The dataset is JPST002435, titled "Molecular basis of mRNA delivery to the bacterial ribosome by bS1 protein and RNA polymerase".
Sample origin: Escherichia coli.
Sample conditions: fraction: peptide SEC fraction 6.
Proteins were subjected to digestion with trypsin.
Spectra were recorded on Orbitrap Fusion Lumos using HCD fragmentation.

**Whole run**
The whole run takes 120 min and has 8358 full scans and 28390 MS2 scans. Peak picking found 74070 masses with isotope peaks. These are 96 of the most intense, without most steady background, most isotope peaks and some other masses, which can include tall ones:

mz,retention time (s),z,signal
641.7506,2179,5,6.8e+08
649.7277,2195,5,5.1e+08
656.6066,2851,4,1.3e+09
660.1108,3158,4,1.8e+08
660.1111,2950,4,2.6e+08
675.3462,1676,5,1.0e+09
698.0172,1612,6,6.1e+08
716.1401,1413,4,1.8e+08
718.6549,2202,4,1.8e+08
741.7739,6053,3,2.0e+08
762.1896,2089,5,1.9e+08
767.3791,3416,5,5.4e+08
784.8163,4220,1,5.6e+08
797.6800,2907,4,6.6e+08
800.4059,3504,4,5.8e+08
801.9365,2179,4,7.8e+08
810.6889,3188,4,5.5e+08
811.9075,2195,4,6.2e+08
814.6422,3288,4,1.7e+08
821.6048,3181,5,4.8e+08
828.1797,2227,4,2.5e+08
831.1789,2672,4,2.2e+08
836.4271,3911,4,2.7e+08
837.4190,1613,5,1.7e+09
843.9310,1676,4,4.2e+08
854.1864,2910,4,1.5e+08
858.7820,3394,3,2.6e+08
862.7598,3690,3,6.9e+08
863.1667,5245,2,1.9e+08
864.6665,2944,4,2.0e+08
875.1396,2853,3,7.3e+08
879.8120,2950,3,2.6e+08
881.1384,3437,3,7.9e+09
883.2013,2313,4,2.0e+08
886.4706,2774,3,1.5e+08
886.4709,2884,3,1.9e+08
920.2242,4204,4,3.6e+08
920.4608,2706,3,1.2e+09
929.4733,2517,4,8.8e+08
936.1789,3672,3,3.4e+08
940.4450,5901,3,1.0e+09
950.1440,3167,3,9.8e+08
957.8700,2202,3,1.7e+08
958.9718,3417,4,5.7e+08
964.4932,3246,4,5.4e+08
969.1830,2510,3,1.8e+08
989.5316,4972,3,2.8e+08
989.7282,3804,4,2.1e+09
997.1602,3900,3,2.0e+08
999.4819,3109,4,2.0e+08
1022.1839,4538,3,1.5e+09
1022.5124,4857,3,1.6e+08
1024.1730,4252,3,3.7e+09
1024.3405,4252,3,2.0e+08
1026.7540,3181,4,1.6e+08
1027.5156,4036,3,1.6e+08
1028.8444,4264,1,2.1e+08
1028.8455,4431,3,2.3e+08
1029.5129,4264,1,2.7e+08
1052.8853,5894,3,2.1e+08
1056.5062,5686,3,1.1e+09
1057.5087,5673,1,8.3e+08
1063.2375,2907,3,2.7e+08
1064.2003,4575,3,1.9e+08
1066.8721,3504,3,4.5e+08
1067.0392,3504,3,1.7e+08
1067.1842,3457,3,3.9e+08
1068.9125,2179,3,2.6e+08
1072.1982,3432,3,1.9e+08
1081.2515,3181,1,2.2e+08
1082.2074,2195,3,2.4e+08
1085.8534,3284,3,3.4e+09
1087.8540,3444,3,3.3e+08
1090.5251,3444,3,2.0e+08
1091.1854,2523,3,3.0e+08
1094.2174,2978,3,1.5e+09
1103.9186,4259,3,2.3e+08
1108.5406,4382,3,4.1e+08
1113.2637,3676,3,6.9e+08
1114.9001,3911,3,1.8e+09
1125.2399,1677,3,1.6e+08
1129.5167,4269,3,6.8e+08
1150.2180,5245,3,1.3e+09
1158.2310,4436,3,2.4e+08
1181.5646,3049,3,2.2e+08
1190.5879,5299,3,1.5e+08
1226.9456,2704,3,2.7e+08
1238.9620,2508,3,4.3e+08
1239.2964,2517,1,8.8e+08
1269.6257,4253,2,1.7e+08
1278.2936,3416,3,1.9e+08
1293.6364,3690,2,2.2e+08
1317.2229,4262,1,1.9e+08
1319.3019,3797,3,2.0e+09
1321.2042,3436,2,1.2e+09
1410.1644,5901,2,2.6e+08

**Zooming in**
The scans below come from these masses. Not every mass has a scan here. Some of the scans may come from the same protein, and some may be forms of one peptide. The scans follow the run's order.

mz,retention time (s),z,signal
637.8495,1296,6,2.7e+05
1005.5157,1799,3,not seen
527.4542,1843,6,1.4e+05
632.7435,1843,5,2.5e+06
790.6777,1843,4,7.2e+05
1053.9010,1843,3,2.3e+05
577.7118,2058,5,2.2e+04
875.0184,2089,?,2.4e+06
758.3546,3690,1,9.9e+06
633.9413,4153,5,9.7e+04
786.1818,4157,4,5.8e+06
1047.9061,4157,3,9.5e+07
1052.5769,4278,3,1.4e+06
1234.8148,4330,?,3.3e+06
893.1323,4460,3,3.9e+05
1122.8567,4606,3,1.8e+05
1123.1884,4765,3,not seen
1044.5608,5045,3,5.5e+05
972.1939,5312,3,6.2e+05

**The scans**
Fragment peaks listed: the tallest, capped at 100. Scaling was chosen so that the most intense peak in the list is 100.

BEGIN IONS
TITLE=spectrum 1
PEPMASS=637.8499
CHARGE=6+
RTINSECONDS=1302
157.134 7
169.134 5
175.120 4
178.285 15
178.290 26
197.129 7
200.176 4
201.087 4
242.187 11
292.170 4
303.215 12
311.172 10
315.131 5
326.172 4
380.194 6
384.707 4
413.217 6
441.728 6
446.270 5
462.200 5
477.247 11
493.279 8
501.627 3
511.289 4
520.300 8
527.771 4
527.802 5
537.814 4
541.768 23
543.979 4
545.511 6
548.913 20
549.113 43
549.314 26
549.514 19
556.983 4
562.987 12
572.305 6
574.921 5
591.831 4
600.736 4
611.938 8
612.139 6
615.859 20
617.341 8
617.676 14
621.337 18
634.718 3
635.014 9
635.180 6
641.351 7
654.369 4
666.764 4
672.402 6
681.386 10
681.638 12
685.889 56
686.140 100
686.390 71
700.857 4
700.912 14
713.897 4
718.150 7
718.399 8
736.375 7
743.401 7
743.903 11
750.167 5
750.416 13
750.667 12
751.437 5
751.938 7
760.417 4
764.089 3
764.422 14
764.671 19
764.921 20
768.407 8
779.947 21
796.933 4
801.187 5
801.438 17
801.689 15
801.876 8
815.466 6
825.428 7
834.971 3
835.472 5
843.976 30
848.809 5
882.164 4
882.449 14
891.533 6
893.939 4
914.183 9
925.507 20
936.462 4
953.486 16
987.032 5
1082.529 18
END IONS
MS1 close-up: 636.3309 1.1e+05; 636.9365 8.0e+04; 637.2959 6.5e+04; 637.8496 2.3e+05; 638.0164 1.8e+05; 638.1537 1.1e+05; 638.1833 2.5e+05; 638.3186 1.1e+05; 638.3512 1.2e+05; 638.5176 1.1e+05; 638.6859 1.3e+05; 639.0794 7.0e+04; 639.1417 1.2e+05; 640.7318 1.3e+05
Putative peptide: EHLIQFGGAEPVEGKPIAVYGAGTGLGVAHLVHVDKR
Certainty: 0.95
Lower-ranked matches: n/a
From: Glucokinase (glk, P0A6V9)
Assignments:
m/z 175.120: y1+
m/z 303.215: y2+
m/z 311.172: b5++
m/z 315.131: int(GGAE)
m/z 326.172: int(EPV)
m/z 380.194: b3+
m/z 384.707: b6++
m/z 413.217: b7++
m/z 441.728: b8++
m/z 477.247: b9++
m/z 493.279: b4+
m/z 511.289: int(PVEGK)
m/z 520.300: y15+++
m/z 537.814: y9++
m/z 541.768: b10++
m/z 543.979: y16+++
m/z 562.987: y17+++
m/z 615.859: y11++
m/z 617.341: y18+++
m/z 617.676: y18+++ 13C
m/z 621.337: b5+
m/z 635.014: p-NH3^6
m/z 635.180: p-NH3^6 13C
m/z 654.369: y5+
m/z 672.402: y12++
m/z 700.912: y13++
m/z 751.437: y14++
m/z 751.938: y14++ 13C
m/z 768.407: b6+
m/z 779.947: y15++
m/z 815.466: y16++
m/z 825.428: b7+
m/z 834.971: y17-H2O++
m/z 835.472: y17-H2O++ 13C
m/z 843.976: y17++
m/z 848.809: y25+++
m/z 882.449: b8+
m/z 914.183: y27+++
m/z 925.507: y18++
m/z 936.462: b9-NH3+
m/z 953.486: b9+
m/z 987.032: b19++
m/z 1082.529: b10+

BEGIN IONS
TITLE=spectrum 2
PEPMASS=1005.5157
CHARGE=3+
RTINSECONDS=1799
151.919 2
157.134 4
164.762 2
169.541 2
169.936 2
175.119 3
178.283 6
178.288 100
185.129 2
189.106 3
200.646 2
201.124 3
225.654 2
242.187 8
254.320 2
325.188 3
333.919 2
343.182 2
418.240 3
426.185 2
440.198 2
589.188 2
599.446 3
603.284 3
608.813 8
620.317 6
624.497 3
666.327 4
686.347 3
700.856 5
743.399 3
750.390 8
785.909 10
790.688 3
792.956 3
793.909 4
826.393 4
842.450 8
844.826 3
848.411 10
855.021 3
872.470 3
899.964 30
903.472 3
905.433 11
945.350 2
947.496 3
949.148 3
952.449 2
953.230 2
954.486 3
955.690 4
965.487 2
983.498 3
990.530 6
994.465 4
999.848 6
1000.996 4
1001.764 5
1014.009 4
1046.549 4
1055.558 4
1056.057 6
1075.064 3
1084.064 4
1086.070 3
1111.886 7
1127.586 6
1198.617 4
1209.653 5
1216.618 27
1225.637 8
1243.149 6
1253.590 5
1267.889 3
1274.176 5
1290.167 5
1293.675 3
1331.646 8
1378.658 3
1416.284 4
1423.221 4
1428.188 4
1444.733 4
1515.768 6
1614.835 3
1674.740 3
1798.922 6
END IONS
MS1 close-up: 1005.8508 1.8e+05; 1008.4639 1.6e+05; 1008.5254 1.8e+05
Putative peptide: DRPLTHEELMRHVPSIFGENRHTSR
Certainty: 0.45
Lower-ranked matches: n/a
From: DUF945 domain-containing protein (Z1215, A0A5Q2EPE8), if the peptide is right
Assignments:
m/z 175.119: y1+
m/z 603.284: b10-NH3++
m/z 608.813: y10++
m/z 700.856: y12++
m/z 750.390: y13++
m/z 899.964: b15++
m/z 947.496: b16-H2O++
m/z 999.848: p-NH3+++
m/z 1198.617: y10-H2O+
m/z 1216.618: y10+
m/z 1515.768: b12+
m/z 1614.835: b13+
m/z 1798.922: b15+

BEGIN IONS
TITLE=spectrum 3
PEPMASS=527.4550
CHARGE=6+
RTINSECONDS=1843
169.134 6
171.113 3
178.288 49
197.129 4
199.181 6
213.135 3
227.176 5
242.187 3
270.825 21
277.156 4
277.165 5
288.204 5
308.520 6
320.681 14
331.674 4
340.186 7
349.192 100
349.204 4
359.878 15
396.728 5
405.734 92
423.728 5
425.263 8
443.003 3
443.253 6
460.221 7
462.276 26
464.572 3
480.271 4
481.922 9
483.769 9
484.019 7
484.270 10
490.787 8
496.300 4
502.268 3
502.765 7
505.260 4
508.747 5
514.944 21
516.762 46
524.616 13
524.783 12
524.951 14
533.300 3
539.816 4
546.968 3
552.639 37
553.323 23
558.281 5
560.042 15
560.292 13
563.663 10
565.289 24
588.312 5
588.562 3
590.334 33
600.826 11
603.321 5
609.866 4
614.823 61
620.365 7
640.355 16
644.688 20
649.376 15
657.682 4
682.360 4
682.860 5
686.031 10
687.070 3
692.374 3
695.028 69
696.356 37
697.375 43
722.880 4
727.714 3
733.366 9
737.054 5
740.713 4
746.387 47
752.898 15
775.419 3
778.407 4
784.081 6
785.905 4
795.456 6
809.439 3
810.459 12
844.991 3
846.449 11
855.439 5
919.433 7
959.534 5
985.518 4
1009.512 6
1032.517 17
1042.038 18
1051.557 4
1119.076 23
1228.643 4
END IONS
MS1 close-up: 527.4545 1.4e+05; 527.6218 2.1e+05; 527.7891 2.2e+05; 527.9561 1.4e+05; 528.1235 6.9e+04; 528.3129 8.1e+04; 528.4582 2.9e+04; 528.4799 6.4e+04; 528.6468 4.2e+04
Putative peptide: FKEYVHDIPVYLIVHDNPGLLGSGAHLR
Certainty: 0.99
Lower-ranked matches: n/a
From: Glucokinase (glk, P0A6V9)
Assignments:
m/z 169.134: int(PV-CO)
m/z 171.113: int(GL)
m/z 197.129: int(PV)
m/z 199.181: int(LI-CO)
m/z 213.135: y3++
m/z 227.176: int(LI)
m/z 270.825: y8+++
m/z 277.156: int(YL)
m/z 277.165: y5++
m/z 288.204: y2+
m/z 308.520: y9+++
m/z 320.681: y6++
m/z 340.186: y7-H2O++
m/z 349.192: y7++
m/z 359.878: y11+++
m/z 396.728: y8-H2O++
m/z 405.734: y8++
m/z 425.263: y3+
m/z 460.221: b7++
m/z 462.276: y9++
m/z 464.572: b11+++
m/z 481.922: y14+++
m/z 490.787: y10++
m/z 496.300: y4+
m/z 502.268: b12+++
m/z 514.944: y15+++
m/z 516.762: b8++
m/z 524.616: p-NH3^6
m/z 524.783: p-NH3^6 13C
m/z 524.951: p-NH3^6 13C2
m/z 552.639: y16+++
m/z 553.323: y5+
m/z 565.289: b9++
m/z 590.334: y17+++
m/z 614.823: b10++
m/z 640.355: y6+
m/z 644.688: y18+++
m/z 695.028: b17+++
m/z 696.356: b11++
m/z 697.375: y7+
m/z 746.387: b19+++
m/z 752.898: b12++
m/z 784.081: b20+++
m/z 809.439: b13++
m/z 810.459: y8+
m/z 919.433: b7+
m/z 1032.517: b8+
m/z 1042.038: b17++
m/z 1119.076: b19++
m/z 1228.643: b10+

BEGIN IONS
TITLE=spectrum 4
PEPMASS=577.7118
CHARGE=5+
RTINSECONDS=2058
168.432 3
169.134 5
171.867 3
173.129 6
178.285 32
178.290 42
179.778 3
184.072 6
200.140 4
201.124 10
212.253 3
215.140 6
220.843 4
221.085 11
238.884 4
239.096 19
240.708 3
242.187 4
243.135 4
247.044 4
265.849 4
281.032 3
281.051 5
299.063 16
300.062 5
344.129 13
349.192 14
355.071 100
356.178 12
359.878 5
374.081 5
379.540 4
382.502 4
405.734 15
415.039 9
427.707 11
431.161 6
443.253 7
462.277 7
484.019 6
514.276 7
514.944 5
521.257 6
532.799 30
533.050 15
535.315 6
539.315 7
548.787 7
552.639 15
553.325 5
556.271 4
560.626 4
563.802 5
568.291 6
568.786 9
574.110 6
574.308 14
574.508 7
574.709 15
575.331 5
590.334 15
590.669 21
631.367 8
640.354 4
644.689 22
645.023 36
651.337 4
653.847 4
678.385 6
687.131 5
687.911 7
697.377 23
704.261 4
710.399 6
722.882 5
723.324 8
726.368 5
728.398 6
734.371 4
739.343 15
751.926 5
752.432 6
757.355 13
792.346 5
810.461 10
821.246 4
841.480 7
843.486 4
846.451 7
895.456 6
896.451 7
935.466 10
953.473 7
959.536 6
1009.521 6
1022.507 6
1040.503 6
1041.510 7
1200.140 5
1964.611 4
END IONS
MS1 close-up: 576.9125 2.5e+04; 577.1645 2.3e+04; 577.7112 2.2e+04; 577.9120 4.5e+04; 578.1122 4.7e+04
Against scan 3, the neutral mass is about 275.16 Da lighter. The peaks in common include that scan's y8+, y8++, y9++, y11+++, y15+++, y16+++, y17+++ and y18+++. Shifted by that mass, divided by the ion's charge: that scan's b8+ to 757.355 (b6+ here), b9++ to 427.707 (b7++ here), b10+ to 953.473 (b8+ here).
Putative peptide: EYVHDIPVYLIVHDNPGLLGSGAHLR
Certainty: 0.99
Lower-ranked matches: n/a
From: Glucokinase (glk, P0A6V9)
Assignments:
m/z 349.192: y7++
m/z 359.878: y11+++
m/z 405.734: y8++
m/z 427.707: b7++
m/z 462.277: y9++
m/z 514.944: y15+++
m/z 539.315: y11++
m/z 552.639: y16+++
m/z 553.325: y5+
m/z 574.110: p-H2O^5
m/z 574.308: p-NH3^5
m/z 574.508: p-NH3^5 13C
m/z 574.709: p-NH3^5 13C2
m/z 590.334: y17+++
m/z 590.669: y17+++ 13C
m/z 640.354: y6+
m/z 644.689: y18+++
m/z 645.023: y18+++ 13C
m/z 653.847: y13++
m/z 697.377: y7+
m/z 739.343: b6-H2O+
m/z 757.355: b6+
m/z 810.461: y8+
m/z 895.456: b15-H2O++
m/z 935.466: b8-H2O+
m/z 953.473: b8+

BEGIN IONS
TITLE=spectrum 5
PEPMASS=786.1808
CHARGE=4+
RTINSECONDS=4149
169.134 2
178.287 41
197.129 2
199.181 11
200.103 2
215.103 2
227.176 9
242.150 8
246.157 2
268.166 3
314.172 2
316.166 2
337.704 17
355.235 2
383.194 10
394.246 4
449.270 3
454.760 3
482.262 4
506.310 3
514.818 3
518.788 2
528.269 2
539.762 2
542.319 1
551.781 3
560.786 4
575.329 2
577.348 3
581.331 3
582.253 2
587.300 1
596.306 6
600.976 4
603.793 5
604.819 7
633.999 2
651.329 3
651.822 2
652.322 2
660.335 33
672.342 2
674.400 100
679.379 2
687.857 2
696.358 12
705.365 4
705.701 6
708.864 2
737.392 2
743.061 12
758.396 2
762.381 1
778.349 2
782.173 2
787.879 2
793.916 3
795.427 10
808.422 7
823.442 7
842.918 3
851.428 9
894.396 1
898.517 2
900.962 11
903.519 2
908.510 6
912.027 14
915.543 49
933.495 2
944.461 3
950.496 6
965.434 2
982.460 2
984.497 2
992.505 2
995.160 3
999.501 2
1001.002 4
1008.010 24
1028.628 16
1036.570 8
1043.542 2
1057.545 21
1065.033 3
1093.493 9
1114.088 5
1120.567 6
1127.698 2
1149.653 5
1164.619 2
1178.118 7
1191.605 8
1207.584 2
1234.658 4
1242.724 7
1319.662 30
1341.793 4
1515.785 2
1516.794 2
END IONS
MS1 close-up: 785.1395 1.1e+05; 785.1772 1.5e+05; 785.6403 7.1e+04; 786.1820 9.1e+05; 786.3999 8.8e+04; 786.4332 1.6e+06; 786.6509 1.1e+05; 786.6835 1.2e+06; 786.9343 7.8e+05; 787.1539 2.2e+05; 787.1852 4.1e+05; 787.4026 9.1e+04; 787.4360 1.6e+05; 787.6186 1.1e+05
Putative peptide: IITDVHEPSQAQPVADVVDVIQLPAFLAR
Certainty: 0.99
Lower-ranked matches: n/a
From: 2-dehydro-3-deoxyphosphooctonate aldolase (kdsA, Q8XDE7)
Assignments:
m/z 169.134: int(PV-CO)
m/z 197.129: int(PV)
m/z 199.181: a2+
m/z 200.103: int(QA)
m/z 215.103: int(DV)
m/z 227.176: b2+
m/z 242.150: int(IQ)
m/z 246.157: y2+
m/z 268.166: int(PVA)
m/z 314.172: int(DVV)
m/z 316.166: int(PAF)
m/z 337.704: y6++
m/z 355.235: int(IQL)
m/z 383.194: int(PVAD)
m/z 394.246: y7++
m/z 482.262: int(PVADV)
m/z 506.310: y4+
m/z 514.818: y9++
m/z 542.319: b5+
m/z 551.781: b10-H2O++
m/z 560.786: b10++
m/z 577.348: y5+
m/z 581.331: int(PVADVV)
m/z 587.300: b11-H2O++
m/z 596.306: b11++
m/z 651.329: b12-H2O++
m/z 651.822: b12-NH3++
m/z 652.322: b12-NH3++ 13C
m/z 660.335: b12++
m/z 674.400: y6+
m/z 679.379: b6+
m/z 708.864: b13++
m/z 758.396: b14++
m/z 793.916: b15++
m/z 808.422: b7+
m/z 842.918: b16-NH3++
m/z 851.428: b16++
m/z 898.517: y8-NH3+
m/z 900.962: b17++
m/z 903.519: y17-NH3++
m/z 912.027: y17++
m/z 915.543: y8+
m/z 950.496: b18++
m/z 992.505: b9+
m/z 999.501: b19-NH3++
m/z 1008.010: b19++
m/z 1028.628: y9+
m/z 1057.545: b20++
m/z 1114.088: b21++
m/z 1120.567: b10+
m/z 1127.698: y10+
m/z 1178.118: b22++
m/z 1191.605: b11+
m/z 1234.658: b23++
m/z 1242.724: y11+
m/z 1319.662: b12+
m/z 1341.793: y12+
m/z 1515.785: b14+
m/z 1516.794: b14+ 13C

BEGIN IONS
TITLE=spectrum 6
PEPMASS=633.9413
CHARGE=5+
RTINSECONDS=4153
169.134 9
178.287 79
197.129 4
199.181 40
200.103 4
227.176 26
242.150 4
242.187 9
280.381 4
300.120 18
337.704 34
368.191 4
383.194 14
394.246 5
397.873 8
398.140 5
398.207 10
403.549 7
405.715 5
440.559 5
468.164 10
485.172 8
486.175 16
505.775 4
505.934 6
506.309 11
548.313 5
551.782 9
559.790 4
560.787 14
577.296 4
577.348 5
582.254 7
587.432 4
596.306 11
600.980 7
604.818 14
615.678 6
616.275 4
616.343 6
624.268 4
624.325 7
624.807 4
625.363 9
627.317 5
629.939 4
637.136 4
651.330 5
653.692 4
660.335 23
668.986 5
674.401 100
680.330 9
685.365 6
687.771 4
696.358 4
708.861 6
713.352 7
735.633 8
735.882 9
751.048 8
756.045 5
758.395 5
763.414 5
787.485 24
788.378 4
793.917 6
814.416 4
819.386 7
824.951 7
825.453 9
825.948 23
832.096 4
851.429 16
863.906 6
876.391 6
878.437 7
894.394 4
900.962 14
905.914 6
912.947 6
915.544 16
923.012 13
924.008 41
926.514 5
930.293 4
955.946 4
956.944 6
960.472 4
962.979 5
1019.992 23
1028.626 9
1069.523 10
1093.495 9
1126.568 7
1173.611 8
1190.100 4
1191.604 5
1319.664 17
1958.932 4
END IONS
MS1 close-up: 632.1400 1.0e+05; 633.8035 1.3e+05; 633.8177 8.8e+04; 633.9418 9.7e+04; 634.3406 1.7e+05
Against scan 5, this peptide measures about 23.98 Da heavier. Shared peaks include scan 5's b17++, y4+, y5+, y6+, y6++, y7++, y8+ and y9+. Shifted by that mass, divided by the ion's charge: that scan's b19++ to 1019.992, b20++ to 1069.523, b22++ to 1190.100, y17++ to 924.008.
Putative peptide: IITDVHEPSQAQPVADVVDVIQLPAFLAR plus an aluminium ion in place of three protons (+23.958 Da), site not determined
Certainty: 0.90
Lower-ranked matches: n/a
From: 2-dehydro-3-deoxyphosphooctonate aldolase (kdsA, Q8XDE7)
Assignments:
m/z 169.134: int(PV-CO)
m/z 197.129: int(PV)
m/z 199.181: a2+
m/z 200.103: int(QA)
m/z 227.176: b2+
m/z 242.150: int(IQ)
m/z 337.704: y6++
m/z 383.194: int(PVAD)
m/z 394.246: y7++
m/z 506.309: y4+
m/z 551.782: b10-H2O++
m/z 560.787: b10++
m/z 577.348: y5+
m/z 596.306: b11++
m/z 651.330: b12-H2O++
m/z 660.335: b12++
m/z 674.401: y6+
m/z 708.861: b13++
m/z 758.395: b14++
m/z 787.485: y7+
m/z 793.917: b15++
m/z 825.948: y15++
m/z 851.429: b16++
m/z 900.962: b17++
m/z 915.544: y8+
m/z 924.008: y17++
m/z 1019.992: b19++
m/z 1028.626: y9+
m/z 1069.523: b20++
m/z 1190.100: b22++
m/z 1191.604: b11+
m/z 1319.664: b12+

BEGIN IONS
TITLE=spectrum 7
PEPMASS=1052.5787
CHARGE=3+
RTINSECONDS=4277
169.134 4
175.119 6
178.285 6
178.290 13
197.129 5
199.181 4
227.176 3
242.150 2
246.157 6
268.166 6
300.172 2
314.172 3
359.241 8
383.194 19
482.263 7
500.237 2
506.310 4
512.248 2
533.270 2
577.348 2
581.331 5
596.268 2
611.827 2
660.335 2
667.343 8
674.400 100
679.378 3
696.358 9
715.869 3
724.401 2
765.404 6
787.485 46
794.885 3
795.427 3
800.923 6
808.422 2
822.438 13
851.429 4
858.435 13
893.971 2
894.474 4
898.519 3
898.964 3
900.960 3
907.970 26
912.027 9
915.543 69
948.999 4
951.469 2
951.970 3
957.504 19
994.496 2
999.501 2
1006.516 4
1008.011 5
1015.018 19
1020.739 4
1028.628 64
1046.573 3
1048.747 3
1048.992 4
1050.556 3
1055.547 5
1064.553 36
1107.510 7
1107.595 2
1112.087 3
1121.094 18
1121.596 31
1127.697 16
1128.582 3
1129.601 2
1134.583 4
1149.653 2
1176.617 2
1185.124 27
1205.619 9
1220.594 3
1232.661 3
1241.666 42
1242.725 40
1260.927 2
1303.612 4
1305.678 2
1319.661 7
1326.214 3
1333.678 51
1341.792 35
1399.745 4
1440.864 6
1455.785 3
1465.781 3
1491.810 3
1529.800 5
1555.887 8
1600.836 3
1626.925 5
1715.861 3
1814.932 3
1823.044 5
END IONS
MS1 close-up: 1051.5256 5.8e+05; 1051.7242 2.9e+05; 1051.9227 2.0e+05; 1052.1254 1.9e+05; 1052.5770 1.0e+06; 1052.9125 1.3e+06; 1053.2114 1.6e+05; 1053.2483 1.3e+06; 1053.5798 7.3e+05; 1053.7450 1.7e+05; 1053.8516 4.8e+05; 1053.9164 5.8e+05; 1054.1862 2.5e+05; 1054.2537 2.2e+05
Against scan 5, the neutral mass is about 14.02 Da heavier. The peaks in common include scan 5's y5+, y6+, y8+, y9+, y10+, y11+, y12+ and y17++. Moved by the same mass: that scan's b7+ to 822.438, b9+ to 1006.516, b10+ to 1134.583, b11+ to 1205.619, b12+ to 1333.678.
Putative peptide: IITDVHE[+14.0157]PSQAQPVADVVDVIQLPAFLAR
Certainty: 0.85
Lower-ranked matches: n/a
From: 2-dehydro-3-deoxyphosphooctonate aldolase (kdsA, Q8XDE7)
Assignments:
m/z 169.134: int(PV-CO)
m/z 175.119: y1+
m/z 197.129: int(PV)
m/z 199.181: a2+
m/z 227.176: b2+
m/z 242.150: int(IQ)
m/z 246.157: y2+
m/z 268.166: int(PVA)
m/z 314.172: int(DVV)
m/z 359.241: y3+
m/z 383.194: int(PVAD)
m/z 482.263: int(PVADV)
m/z 506.310: y4+
m/z 512.248: int(PSQAQ)
m/z 577.348: y5+
m/z 581.331: int(PVADVV)
m/z 667.343: b12++
m/z 674.400: y6+
m/z 679.378: b6+
m/z 715.869: b13++
m/z 765.404: b14++
m/z 787.485: y7+
m/z 800.923: b15++
m/z 822.438: b7+
m/z 858.435: b16++
m/z 898.519: y8-NH3+
m/z 898.964: b17-H2O++
m/z 907.970: b17++
m/z 912.027: y17++
m/z 915.543: y8+
m/z 948.999: b18-NH3++
m/z 957.504: b18++
m/z 1006.516: b9+
m/z 1015.018: b19++
m/z 1028.628: y9+
m/z 1046.573: p-H2O+++
m/z 1055.547: b20-H2O++
m/z 1064.553: b20++
m/z 1112.087: b21-H2O++
m/z 1121.094: b21++
m/z 1121.596: b21++ 13C
m/z 1127.697: y10+
m/z 1134.583: b10+
m/z 1176.617: b22-NH3++
m/z 1185.124: b22++
m/z 1205.619: b11+
m/z 1232.661: b23-H2O++
m/z 1241.666: b23++
m/z 1242.725: y11+
m/z 1305.678: a12+
m/z 1333.678: b12+
m/z 1341.792: y12+
m/z 1440.864: y13+
m/z 1455.785: b27++
m/z 1529.800: b14+
m/z 1555.887: y14+
m/z 1600.836: b15+
m/z 1626.925: y15+
m/z 1715.861: b16+
m/z 1814.932: b17+
m/z 1823.044: y17+

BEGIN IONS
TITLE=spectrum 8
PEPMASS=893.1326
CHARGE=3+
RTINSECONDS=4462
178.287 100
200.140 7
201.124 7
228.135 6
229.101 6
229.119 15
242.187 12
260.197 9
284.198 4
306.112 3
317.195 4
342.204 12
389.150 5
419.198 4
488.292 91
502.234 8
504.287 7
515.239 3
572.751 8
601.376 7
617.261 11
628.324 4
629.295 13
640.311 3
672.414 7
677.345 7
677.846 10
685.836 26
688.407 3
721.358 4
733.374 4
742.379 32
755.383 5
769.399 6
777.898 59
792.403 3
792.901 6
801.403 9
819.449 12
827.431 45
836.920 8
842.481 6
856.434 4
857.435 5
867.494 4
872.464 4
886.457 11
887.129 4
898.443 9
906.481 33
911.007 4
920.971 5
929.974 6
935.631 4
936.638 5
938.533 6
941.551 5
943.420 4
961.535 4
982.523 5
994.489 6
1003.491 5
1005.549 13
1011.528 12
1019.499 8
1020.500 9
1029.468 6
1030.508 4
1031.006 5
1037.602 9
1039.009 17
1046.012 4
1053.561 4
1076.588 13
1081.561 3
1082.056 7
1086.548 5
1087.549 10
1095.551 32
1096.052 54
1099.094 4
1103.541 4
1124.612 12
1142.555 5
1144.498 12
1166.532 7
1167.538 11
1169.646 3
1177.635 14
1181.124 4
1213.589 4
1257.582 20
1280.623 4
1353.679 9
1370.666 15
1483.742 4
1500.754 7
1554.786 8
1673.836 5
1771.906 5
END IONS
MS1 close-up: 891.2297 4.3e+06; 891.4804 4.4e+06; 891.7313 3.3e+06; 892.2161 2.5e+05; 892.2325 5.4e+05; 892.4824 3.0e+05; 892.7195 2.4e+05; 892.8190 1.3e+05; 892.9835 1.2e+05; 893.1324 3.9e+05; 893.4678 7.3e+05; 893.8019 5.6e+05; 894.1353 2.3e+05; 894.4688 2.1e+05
Putative peptide: NLGFSHLEIINDFTAVSM[+15.9949]AIPMLK
Certainty: 0.99
Lower-ranked matches: n/a
From: Glucokinase (glk, P0A6V9)
Assignments:
m/z 200.140: a2+
m/z 228.135: b2+
m/z 229.101: int(PM)
m/z 242.187: y2-H2O+
m/z 260.197: y2+
m/z 306.112: int(SM[+15.9949]A)
m/z 419.198: int(SM[+15.9949]AI)
m/z 488.292: y4+
m/z 502.234: b5-NH3+
m/z 601.376: y5+
m/z 672.414: y6+
m/z 677.345: b12++
m/z 677.846: b12++ 13C
m/z 769.399: b7+
m/z 792.403: b14-H2O++
m/z 792.901: b14-H2O++ 13C
m/z 801.403: b14++
m/z 819.449: y7+
m/z 836.920: b15++
m/z 842.481: y8-CH4SO+
m/z 886.457: b16++
m/z 887.129: p-H2O+++
m/z 898.443: b8+
m/z 906.481: y8+
m/z 920.971: b17-H2O++
m/z 929.974: b17++
m/z 941.551: y9-CH4SO+
m/z 1003.491: b18++
m/z 1005.549: y9+
m/z 1011.528: b9+
m/z 1039.009: b19++
m/z 1076.588: y10+
m/z 1086.548: b20-H2O++
m/z 1095.551: b20++
m/z 1096.052: b20++ 13C
m/z 1124.612: b10+
m/z 1177.635: y11+
m/z 1353.679: b12+
m/z 1500.754: b13+
m/z 1771.906: b16+

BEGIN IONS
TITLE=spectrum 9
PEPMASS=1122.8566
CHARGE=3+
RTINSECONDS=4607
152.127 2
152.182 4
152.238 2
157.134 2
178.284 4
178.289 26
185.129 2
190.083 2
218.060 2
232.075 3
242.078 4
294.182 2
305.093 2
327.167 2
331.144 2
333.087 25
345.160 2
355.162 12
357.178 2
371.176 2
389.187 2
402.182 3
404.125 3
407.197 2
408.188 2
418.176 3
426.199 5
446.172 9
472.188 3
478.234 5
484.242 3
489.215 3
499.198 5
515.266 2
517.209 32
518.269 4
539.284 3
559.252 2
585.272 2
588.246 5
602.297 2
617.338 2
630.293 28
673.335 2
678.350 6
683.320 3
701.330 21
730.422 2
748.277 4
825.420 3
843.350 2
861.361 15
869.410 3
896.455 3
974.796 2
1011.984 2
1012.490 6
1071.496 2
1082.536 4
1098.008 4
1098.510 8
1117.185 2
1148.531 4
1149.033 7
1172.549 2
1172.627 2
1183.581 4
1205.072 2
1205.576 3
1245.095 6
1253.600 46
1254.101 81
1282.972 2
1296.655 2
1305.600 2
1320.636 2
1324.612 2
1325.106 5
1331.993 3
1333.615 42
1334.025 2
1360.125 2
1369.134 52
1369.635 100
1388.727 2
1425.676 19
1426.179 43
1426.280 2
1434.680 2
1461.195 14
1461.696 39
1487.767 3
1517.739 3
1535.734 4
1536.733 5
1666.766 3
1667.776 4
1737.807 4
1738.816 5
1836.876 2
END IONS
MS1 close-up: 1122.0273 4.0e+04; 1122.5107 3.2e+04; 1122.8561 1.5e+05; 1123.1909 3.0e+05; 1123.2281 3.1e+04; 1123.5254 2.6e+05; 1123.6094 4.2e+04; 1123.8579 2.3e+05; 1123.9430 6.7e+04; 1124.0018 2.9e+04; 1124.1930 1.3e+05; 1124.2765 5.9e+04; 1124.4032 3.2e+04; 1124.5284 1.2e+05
Putative peptide: DGC[+57.0215]IAIAC[+57.0215]PITGDWVAMTNHTWAFSIAEMK
Certainty: 0.99
Lower-ranked matches: n/a
From: Glucokinase (glk, P0A6V9)
Assignments:
m/z 157.134: int(IA-CO)
m/z 185.129: int(IA)
m/z 218.060: int(GC[+57.0215])
m/z 232.075: int(AC[+57.0215])
m/z 305.093: a3+
m/z 331.144: int(GC[+57.0215]I)
m/z 333.087: b3+
m/z 345.160: int(C[+57.0215]IA)
m/z 371.176: int(C[+57.0215]PI)
m/z 389.187: y3-H2O+
m/z 402.182: int(GC[+57.0215]IA)
m/z 407.197: y3+
m/z 418.176: a4+
m/z 446.172: b4+
m/z 478.234: y4+
m/z 484.242: int(PITGD)
m/z 489.215: a5+
m/z 499.198: b5-H2O+
m/z 517.209: b5+
m/z 602.297: a6+
m/z 630.293: b6+
m/z 673.335: a7+
m/z 678.350: y6+
m/z 683.320: b7-H2O+
m/z 701.330: b7+
m/z 825.420: y7+
m/z 843.350: b8-H2O+
m/z 861.361: b8+
m/z 869.410: y15++
m/z 896.455: y8+
m/z 1011.984: y17++
m/z 1071.496: b10+
m/z 1082.536: y9+
m/z 1098.008: y19++
m/z 1098.510: y19++ 13C
m/z 1117.185: p-NH3+++
m/z 1148.531: y20++
m/z 1149.033: y20++ 13C
m/z 1172.549: b11+
m/z 1183.581: y10+
m/z 1205.072: y21++
m/z 1205.576: y21++ 13C
m/z 1245.095: y22-NH3++
m/z 1253.600: y22++
m/z 1254.101: y22++ 13C
m/z 1320.636: y11+
m/z 1324.612: y23-H2O++
m/z 1325.106: y23-NH3++
m/z 1333.615: y23++
m/z 1360.125: y24-H2O++
m/z 1369.134: y24++
m/z 1369.635: y24++ 13C
m/z 1425.676: y25++
m/z 1426.179: y25++ 13C
m/z 1434.680: y12+
m/z 1461.195: y26++
m/z 1461.696: y26++ 13C
m/z 1517.739: y27++
m/z 1535.734: y13+
m/z 1536.733: y13+ 13C
m/z 1666.766: y14+
m/z 1667.776: y14+ 13C
m/z 1737.807: y15+
m/z 1738.816: y15+ 13C
m/z 1836.876: y16+

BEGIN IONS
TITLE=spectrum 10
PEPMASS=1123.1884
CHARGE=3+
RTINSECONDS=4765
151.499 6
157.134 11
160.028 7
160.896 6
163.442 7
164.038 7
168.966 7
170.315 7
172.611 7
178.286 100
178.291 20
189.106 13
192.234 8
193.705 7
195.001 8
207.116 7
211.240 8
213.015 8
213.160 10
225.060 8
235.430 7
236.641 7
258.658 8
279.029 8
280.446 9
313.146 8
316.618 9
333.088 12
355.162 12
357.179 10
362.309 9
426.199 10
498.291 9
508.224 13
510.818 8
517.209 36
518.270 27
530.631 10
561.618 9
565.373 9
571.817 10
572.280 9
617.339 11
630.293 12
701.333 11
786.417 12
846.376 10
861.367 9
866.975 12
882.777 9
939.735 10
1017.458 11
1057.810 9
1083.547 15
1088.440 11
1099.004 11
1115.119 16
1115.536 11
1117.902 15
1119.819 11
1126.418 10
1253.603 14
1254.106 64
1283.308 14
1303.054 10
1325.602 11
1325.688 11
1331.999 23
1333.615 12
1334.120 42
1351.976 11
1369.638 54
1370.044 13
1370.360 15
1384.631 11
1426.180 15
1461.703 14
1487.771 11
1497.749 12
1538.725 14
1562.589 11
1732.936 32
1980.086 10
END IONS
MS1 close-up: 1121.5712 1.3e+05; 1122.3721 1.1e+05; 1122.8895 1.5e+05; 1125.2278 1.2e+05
Putative peptide: unknown

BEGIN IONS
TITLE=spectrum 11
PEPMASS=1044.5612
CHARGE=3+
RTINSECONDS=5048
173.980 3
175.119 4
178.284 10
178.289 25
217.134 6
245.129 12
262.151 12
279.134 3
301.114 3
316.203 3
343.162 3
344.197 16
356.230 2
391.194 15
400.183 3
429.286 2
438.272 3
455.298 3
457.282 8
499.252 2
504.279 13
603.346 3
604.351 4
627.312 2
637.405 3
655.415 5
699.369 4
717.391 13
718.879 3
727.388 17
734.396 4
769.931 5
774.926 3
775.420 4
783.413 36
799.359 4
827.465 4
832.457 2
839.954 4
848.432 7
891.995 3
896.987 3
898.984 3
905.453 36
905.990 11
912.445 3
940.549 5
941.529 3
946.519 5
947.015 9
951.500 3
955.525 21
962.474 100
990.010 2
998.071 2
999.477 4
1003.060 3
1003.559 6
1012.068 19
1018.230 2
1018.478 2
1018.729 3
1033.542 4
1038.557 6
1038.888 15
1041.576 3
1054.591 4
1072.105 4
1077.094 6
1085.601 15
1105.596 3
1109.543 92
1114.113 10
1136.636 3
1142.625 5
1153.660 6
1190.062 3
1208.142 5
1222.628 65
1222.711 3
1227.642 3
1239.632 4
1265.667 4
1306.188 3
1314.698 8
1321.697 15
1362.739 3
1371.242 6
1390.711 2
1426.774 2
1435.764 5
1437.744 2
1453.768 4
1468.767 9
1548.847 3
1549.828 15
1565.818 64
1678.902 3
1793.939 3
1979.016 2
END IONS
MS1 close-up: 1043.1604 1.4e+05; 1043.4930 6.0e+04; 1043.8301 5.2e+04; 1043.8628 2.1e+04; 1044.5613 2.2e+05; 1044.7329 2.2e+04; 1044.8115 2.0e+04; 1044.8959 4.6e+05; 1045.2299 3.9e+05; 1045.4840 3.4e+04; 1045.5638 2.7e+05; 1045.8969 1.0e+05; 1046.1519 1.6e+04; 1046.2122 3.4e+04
Putative peptide: QKVVSIGDINVANDLPFVLFGGMNVLESR
Certainty: 0.99
Lower-ranked matches: n/a
From: 2-dehydro-3-deoxyphosphooctonate aldolase (kdsA, Q8XDE7)
Assignments:
m/z 175.119: y1+
m/z 217.134: int(PF-CO)
m/z 245.129: int(PF)
m/z 262.151: y2+
m/z 301.114: int(AND)
m/z 343.162: int(DIN)
m/z 344.197: int(PFV)
m/z 356.230: b3+
m/z 391.194: y3+
m/z 400.183: int(GDIN)
m/z 438.272: b4-NH3+
m/z 455.298: b4+
m/z 457.282: int(LPFV)
m/z 504.279: y4+
m/z 603.346: y5+
m/z 604.351: int(PFVLF)
m/z 637.405: b6-H2O+
m/z 655.415: b6+
m/z 717.391: y6+
m/z 718.879: b14-NH3++
m/z 727.388: b14++
m/z 774.926: b15-H2O++
m/z 775.420: b15-NH3++
m/z 783.413: y14++
m/z 827.465: b8+
m/z 832.457: b16++
m/z 839.954: y15++
m/z 848.432: y7+
m/z 896.987: b17-H2O++
m/z 905.453: y8+
m/z 905.990: b17++
m/z 940.549: b9+
m/z 946.519: b18-H2O++
m/z 947.015: b18-NH3++
m/z 955.525: b18++
m/z 962.474: y9+
m/z 990.010: y18++
m/z 1003.060: b19-H2O++
m/z 1003.559: b19-NH3++
m/z 1012.068: b19++
m/z 1038.557: p-H2O+++
m/z 1038.888: p-NH3+++
m/z 1054.591: b10+
m/z 1077.094: b20-NH3++
m/z 1085.601: b20++
m/z 1105.596: b21-NH3++
m/z 1109.543: y10+
m/z 1114.113: b21++
m/z 1136.636: b11-NH3+
m/z 1142.625: b22++
m/z 1153.660: b11+
m/z 1208.142: b23++
m/z 1222.628: y11+
m/z 1306.188: b25-NH3++
m/z 1314.698: b25++
m/z 1321.697: y12+
m/z 1362.739: b26-NH3++
m/z 1371.242: b26++
m/z 1435.764: b27++
m/z 1453.768: b14+
m/z 1468.767: y13+
m/z 1548.847: b15-H2O+
m/z 1549.828: b15-NH3+
m/z 1565.818: y14+
m/z 1678.902: y15+
m/z 1793.939: y16+
m/z 1979.016: y18+

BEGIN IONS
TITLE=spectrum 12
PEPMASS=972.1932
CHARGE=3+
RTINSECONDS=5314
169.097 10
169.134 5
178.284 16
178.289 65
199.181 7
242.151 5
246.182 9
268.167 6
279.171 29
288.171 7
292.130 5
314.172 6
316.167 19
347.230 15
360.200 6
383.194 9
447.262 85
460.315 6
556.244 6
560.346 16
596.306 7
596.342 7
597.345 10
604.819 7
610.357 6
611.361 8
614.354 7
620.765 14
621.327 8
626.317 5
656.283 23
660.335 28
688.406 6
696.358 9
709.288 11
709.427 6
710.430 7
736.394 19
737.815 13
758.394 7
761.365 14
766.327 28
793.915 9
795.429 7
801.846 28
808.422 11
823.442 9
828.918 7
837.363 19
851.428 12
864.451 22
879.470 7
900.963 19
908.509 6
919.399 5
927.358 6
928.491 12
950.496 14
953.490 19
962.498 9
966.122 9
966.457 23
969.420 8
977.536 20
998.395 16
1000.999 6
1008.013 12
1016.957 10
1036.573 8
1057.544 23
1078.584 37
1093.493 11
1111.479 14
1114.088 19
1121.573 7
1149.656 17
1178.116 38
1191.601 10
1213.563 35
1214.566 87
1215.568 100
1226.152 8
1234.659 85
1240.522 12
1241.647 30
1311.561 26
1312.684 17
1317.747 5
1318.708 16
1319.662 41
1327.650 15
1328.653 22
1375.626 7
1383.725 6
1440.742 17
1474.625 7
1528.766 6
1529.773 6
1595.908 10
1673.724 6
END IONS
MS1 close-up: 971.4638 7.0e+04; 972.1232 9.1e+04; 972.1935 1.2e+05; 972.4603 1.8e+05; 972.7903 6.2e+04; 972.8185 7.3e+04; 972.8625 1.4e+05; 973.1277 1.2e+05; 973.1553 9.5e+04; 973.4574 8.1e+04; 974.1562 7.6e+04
Against scan 5, this peptide measures about 227.14 Da lighter. Recurring here: scan 5's b16++, b17++, b18++, b19++, b20++, b21++, b22++ and b23++. Shifted by that mass: that scan's y4+ to 279.171 (y2+ here), y6+ to 447.262 (y4+ here), y8+ to 688.406 (y6+ here).
Putative peptide: IITDVHEPSQAQPVADVVDVIQLPAFL
Certainty: 0.99
Lower-ranked matches: n/a
From: 2-dehydro-3-deoxyphosphooctonate aldolase (kdsA, Q8XDE7)
Assignments:
m/z 199.181: a2+
m/z 268.167: int(PVA)
m/z 279.171: y2+
m/z 314.172: int(DVV)
m/z 316.167: int(PAF)
m/z 383.194: int(PVAD)
m/z 447.262: y4+
m/z 560.346: y5+
m/z 596.306: b11++
m/z 660.335: b12++
m/z 688.406: y6+
m/z 758.394: b14++
m/z 793.915: b15++
m/z 808.422: b7+
m/z 851.428: b16++
m/z 900.963: b17++
m/z 950.496: b18++
m/z 1008.013: b19++
m/z 1057.544: b20++
m/z 1114.088: b21++
m/z 1178.116: b22++
m/z 1191.601: b11+
m/z 1226.152: b23-NH3++
m/z 1234.659: b23++
m/z 1318.708: b25++
m/z 1319.662: b12+
m/z 1383.725: b26-NH3++
m/z 1595.908: y15+

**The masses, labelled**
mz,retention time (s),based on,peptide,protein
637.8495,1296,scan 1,EHLIQFGGAEPVEGKPIAVYGAGTGLGVAHLVHVDKR,glk
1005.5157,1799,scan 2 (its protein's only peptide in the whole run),DRPLTHEELMRHVPSIFGENRHTSR (only a guess),"DUF945 domain-containing protein (A0A5Q2EPE8), if the peptide is right (rests on one peptide)"
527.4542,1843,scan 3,FKEYVHDIPVYLIVHDNPGLLGSGAHLR,glk
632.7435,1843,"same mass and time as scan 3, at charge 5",FKEYVHDIPVYLIVHDNPGLLGSGAHLR,glk
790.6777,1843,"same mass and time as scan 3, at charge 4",FKEYVHDIPVYLIVHDNPGLLGSGAHLR,glk
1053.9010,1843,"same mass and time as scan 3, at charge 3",FKEYVHDIPVYLIVHDNPGLLGSGAHLR,glk
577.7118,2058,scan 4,EYVHDIPVYLIVHDNPGLLGSGAHLR,glk
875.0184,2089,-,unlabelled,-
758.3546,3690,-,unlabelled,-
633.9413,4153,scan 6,"IITDVHEPSQAQPVADVVDVIQLPAFLAR, carrying an aluminium ion in place of three protons (+23.958 Da) at an undetermined site",kdsA
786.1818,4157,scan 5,IITDVHEPSQAQPVADVVDVIQLPAFLAR,kdsA
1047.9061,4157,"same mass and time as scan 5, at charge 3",IITDVHEPSQAQPVADVVDVIQLPAFLAR,kdsA
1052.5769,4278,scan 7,IITDVHE[+14.0157]PSQAQPVADVVDVIQLPAFLAR,kdsA
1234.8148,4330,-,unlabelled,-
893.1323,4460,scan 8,NLGFSHLEIINDFTAVSM[+15.9949]AIPMLK,glk
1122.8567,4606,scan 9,DGC[+57.0215]IAIAC[+57.0215]PITGDWVAMTNHTWAFSIAEMK,glk
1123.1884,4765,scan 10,unlabelled,-
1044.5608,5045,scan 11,QKVVSIGDINVANDLPFVLFGGMNVLESR,kdsA
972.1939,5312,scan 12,IITDVHEPSQAQPVADVVDVIQLPAFL,kdsA

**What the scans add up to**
- Scans 1, 3, 4, 8 and 9: 5 peptides of Glucokinase (glk, P0A6V9). These scans cover residues 58-87, 89-112, 114-150 and 287-314 of its 321 residues.
- Scans 5, 6, 7, 11 and 12: 3 peptides of 2-dehydro-3-deoxyphosphooctonate aldolase (kdsA, Q8XDE7). These scans cover residues 3-31 and 92-120 of its 284 residues.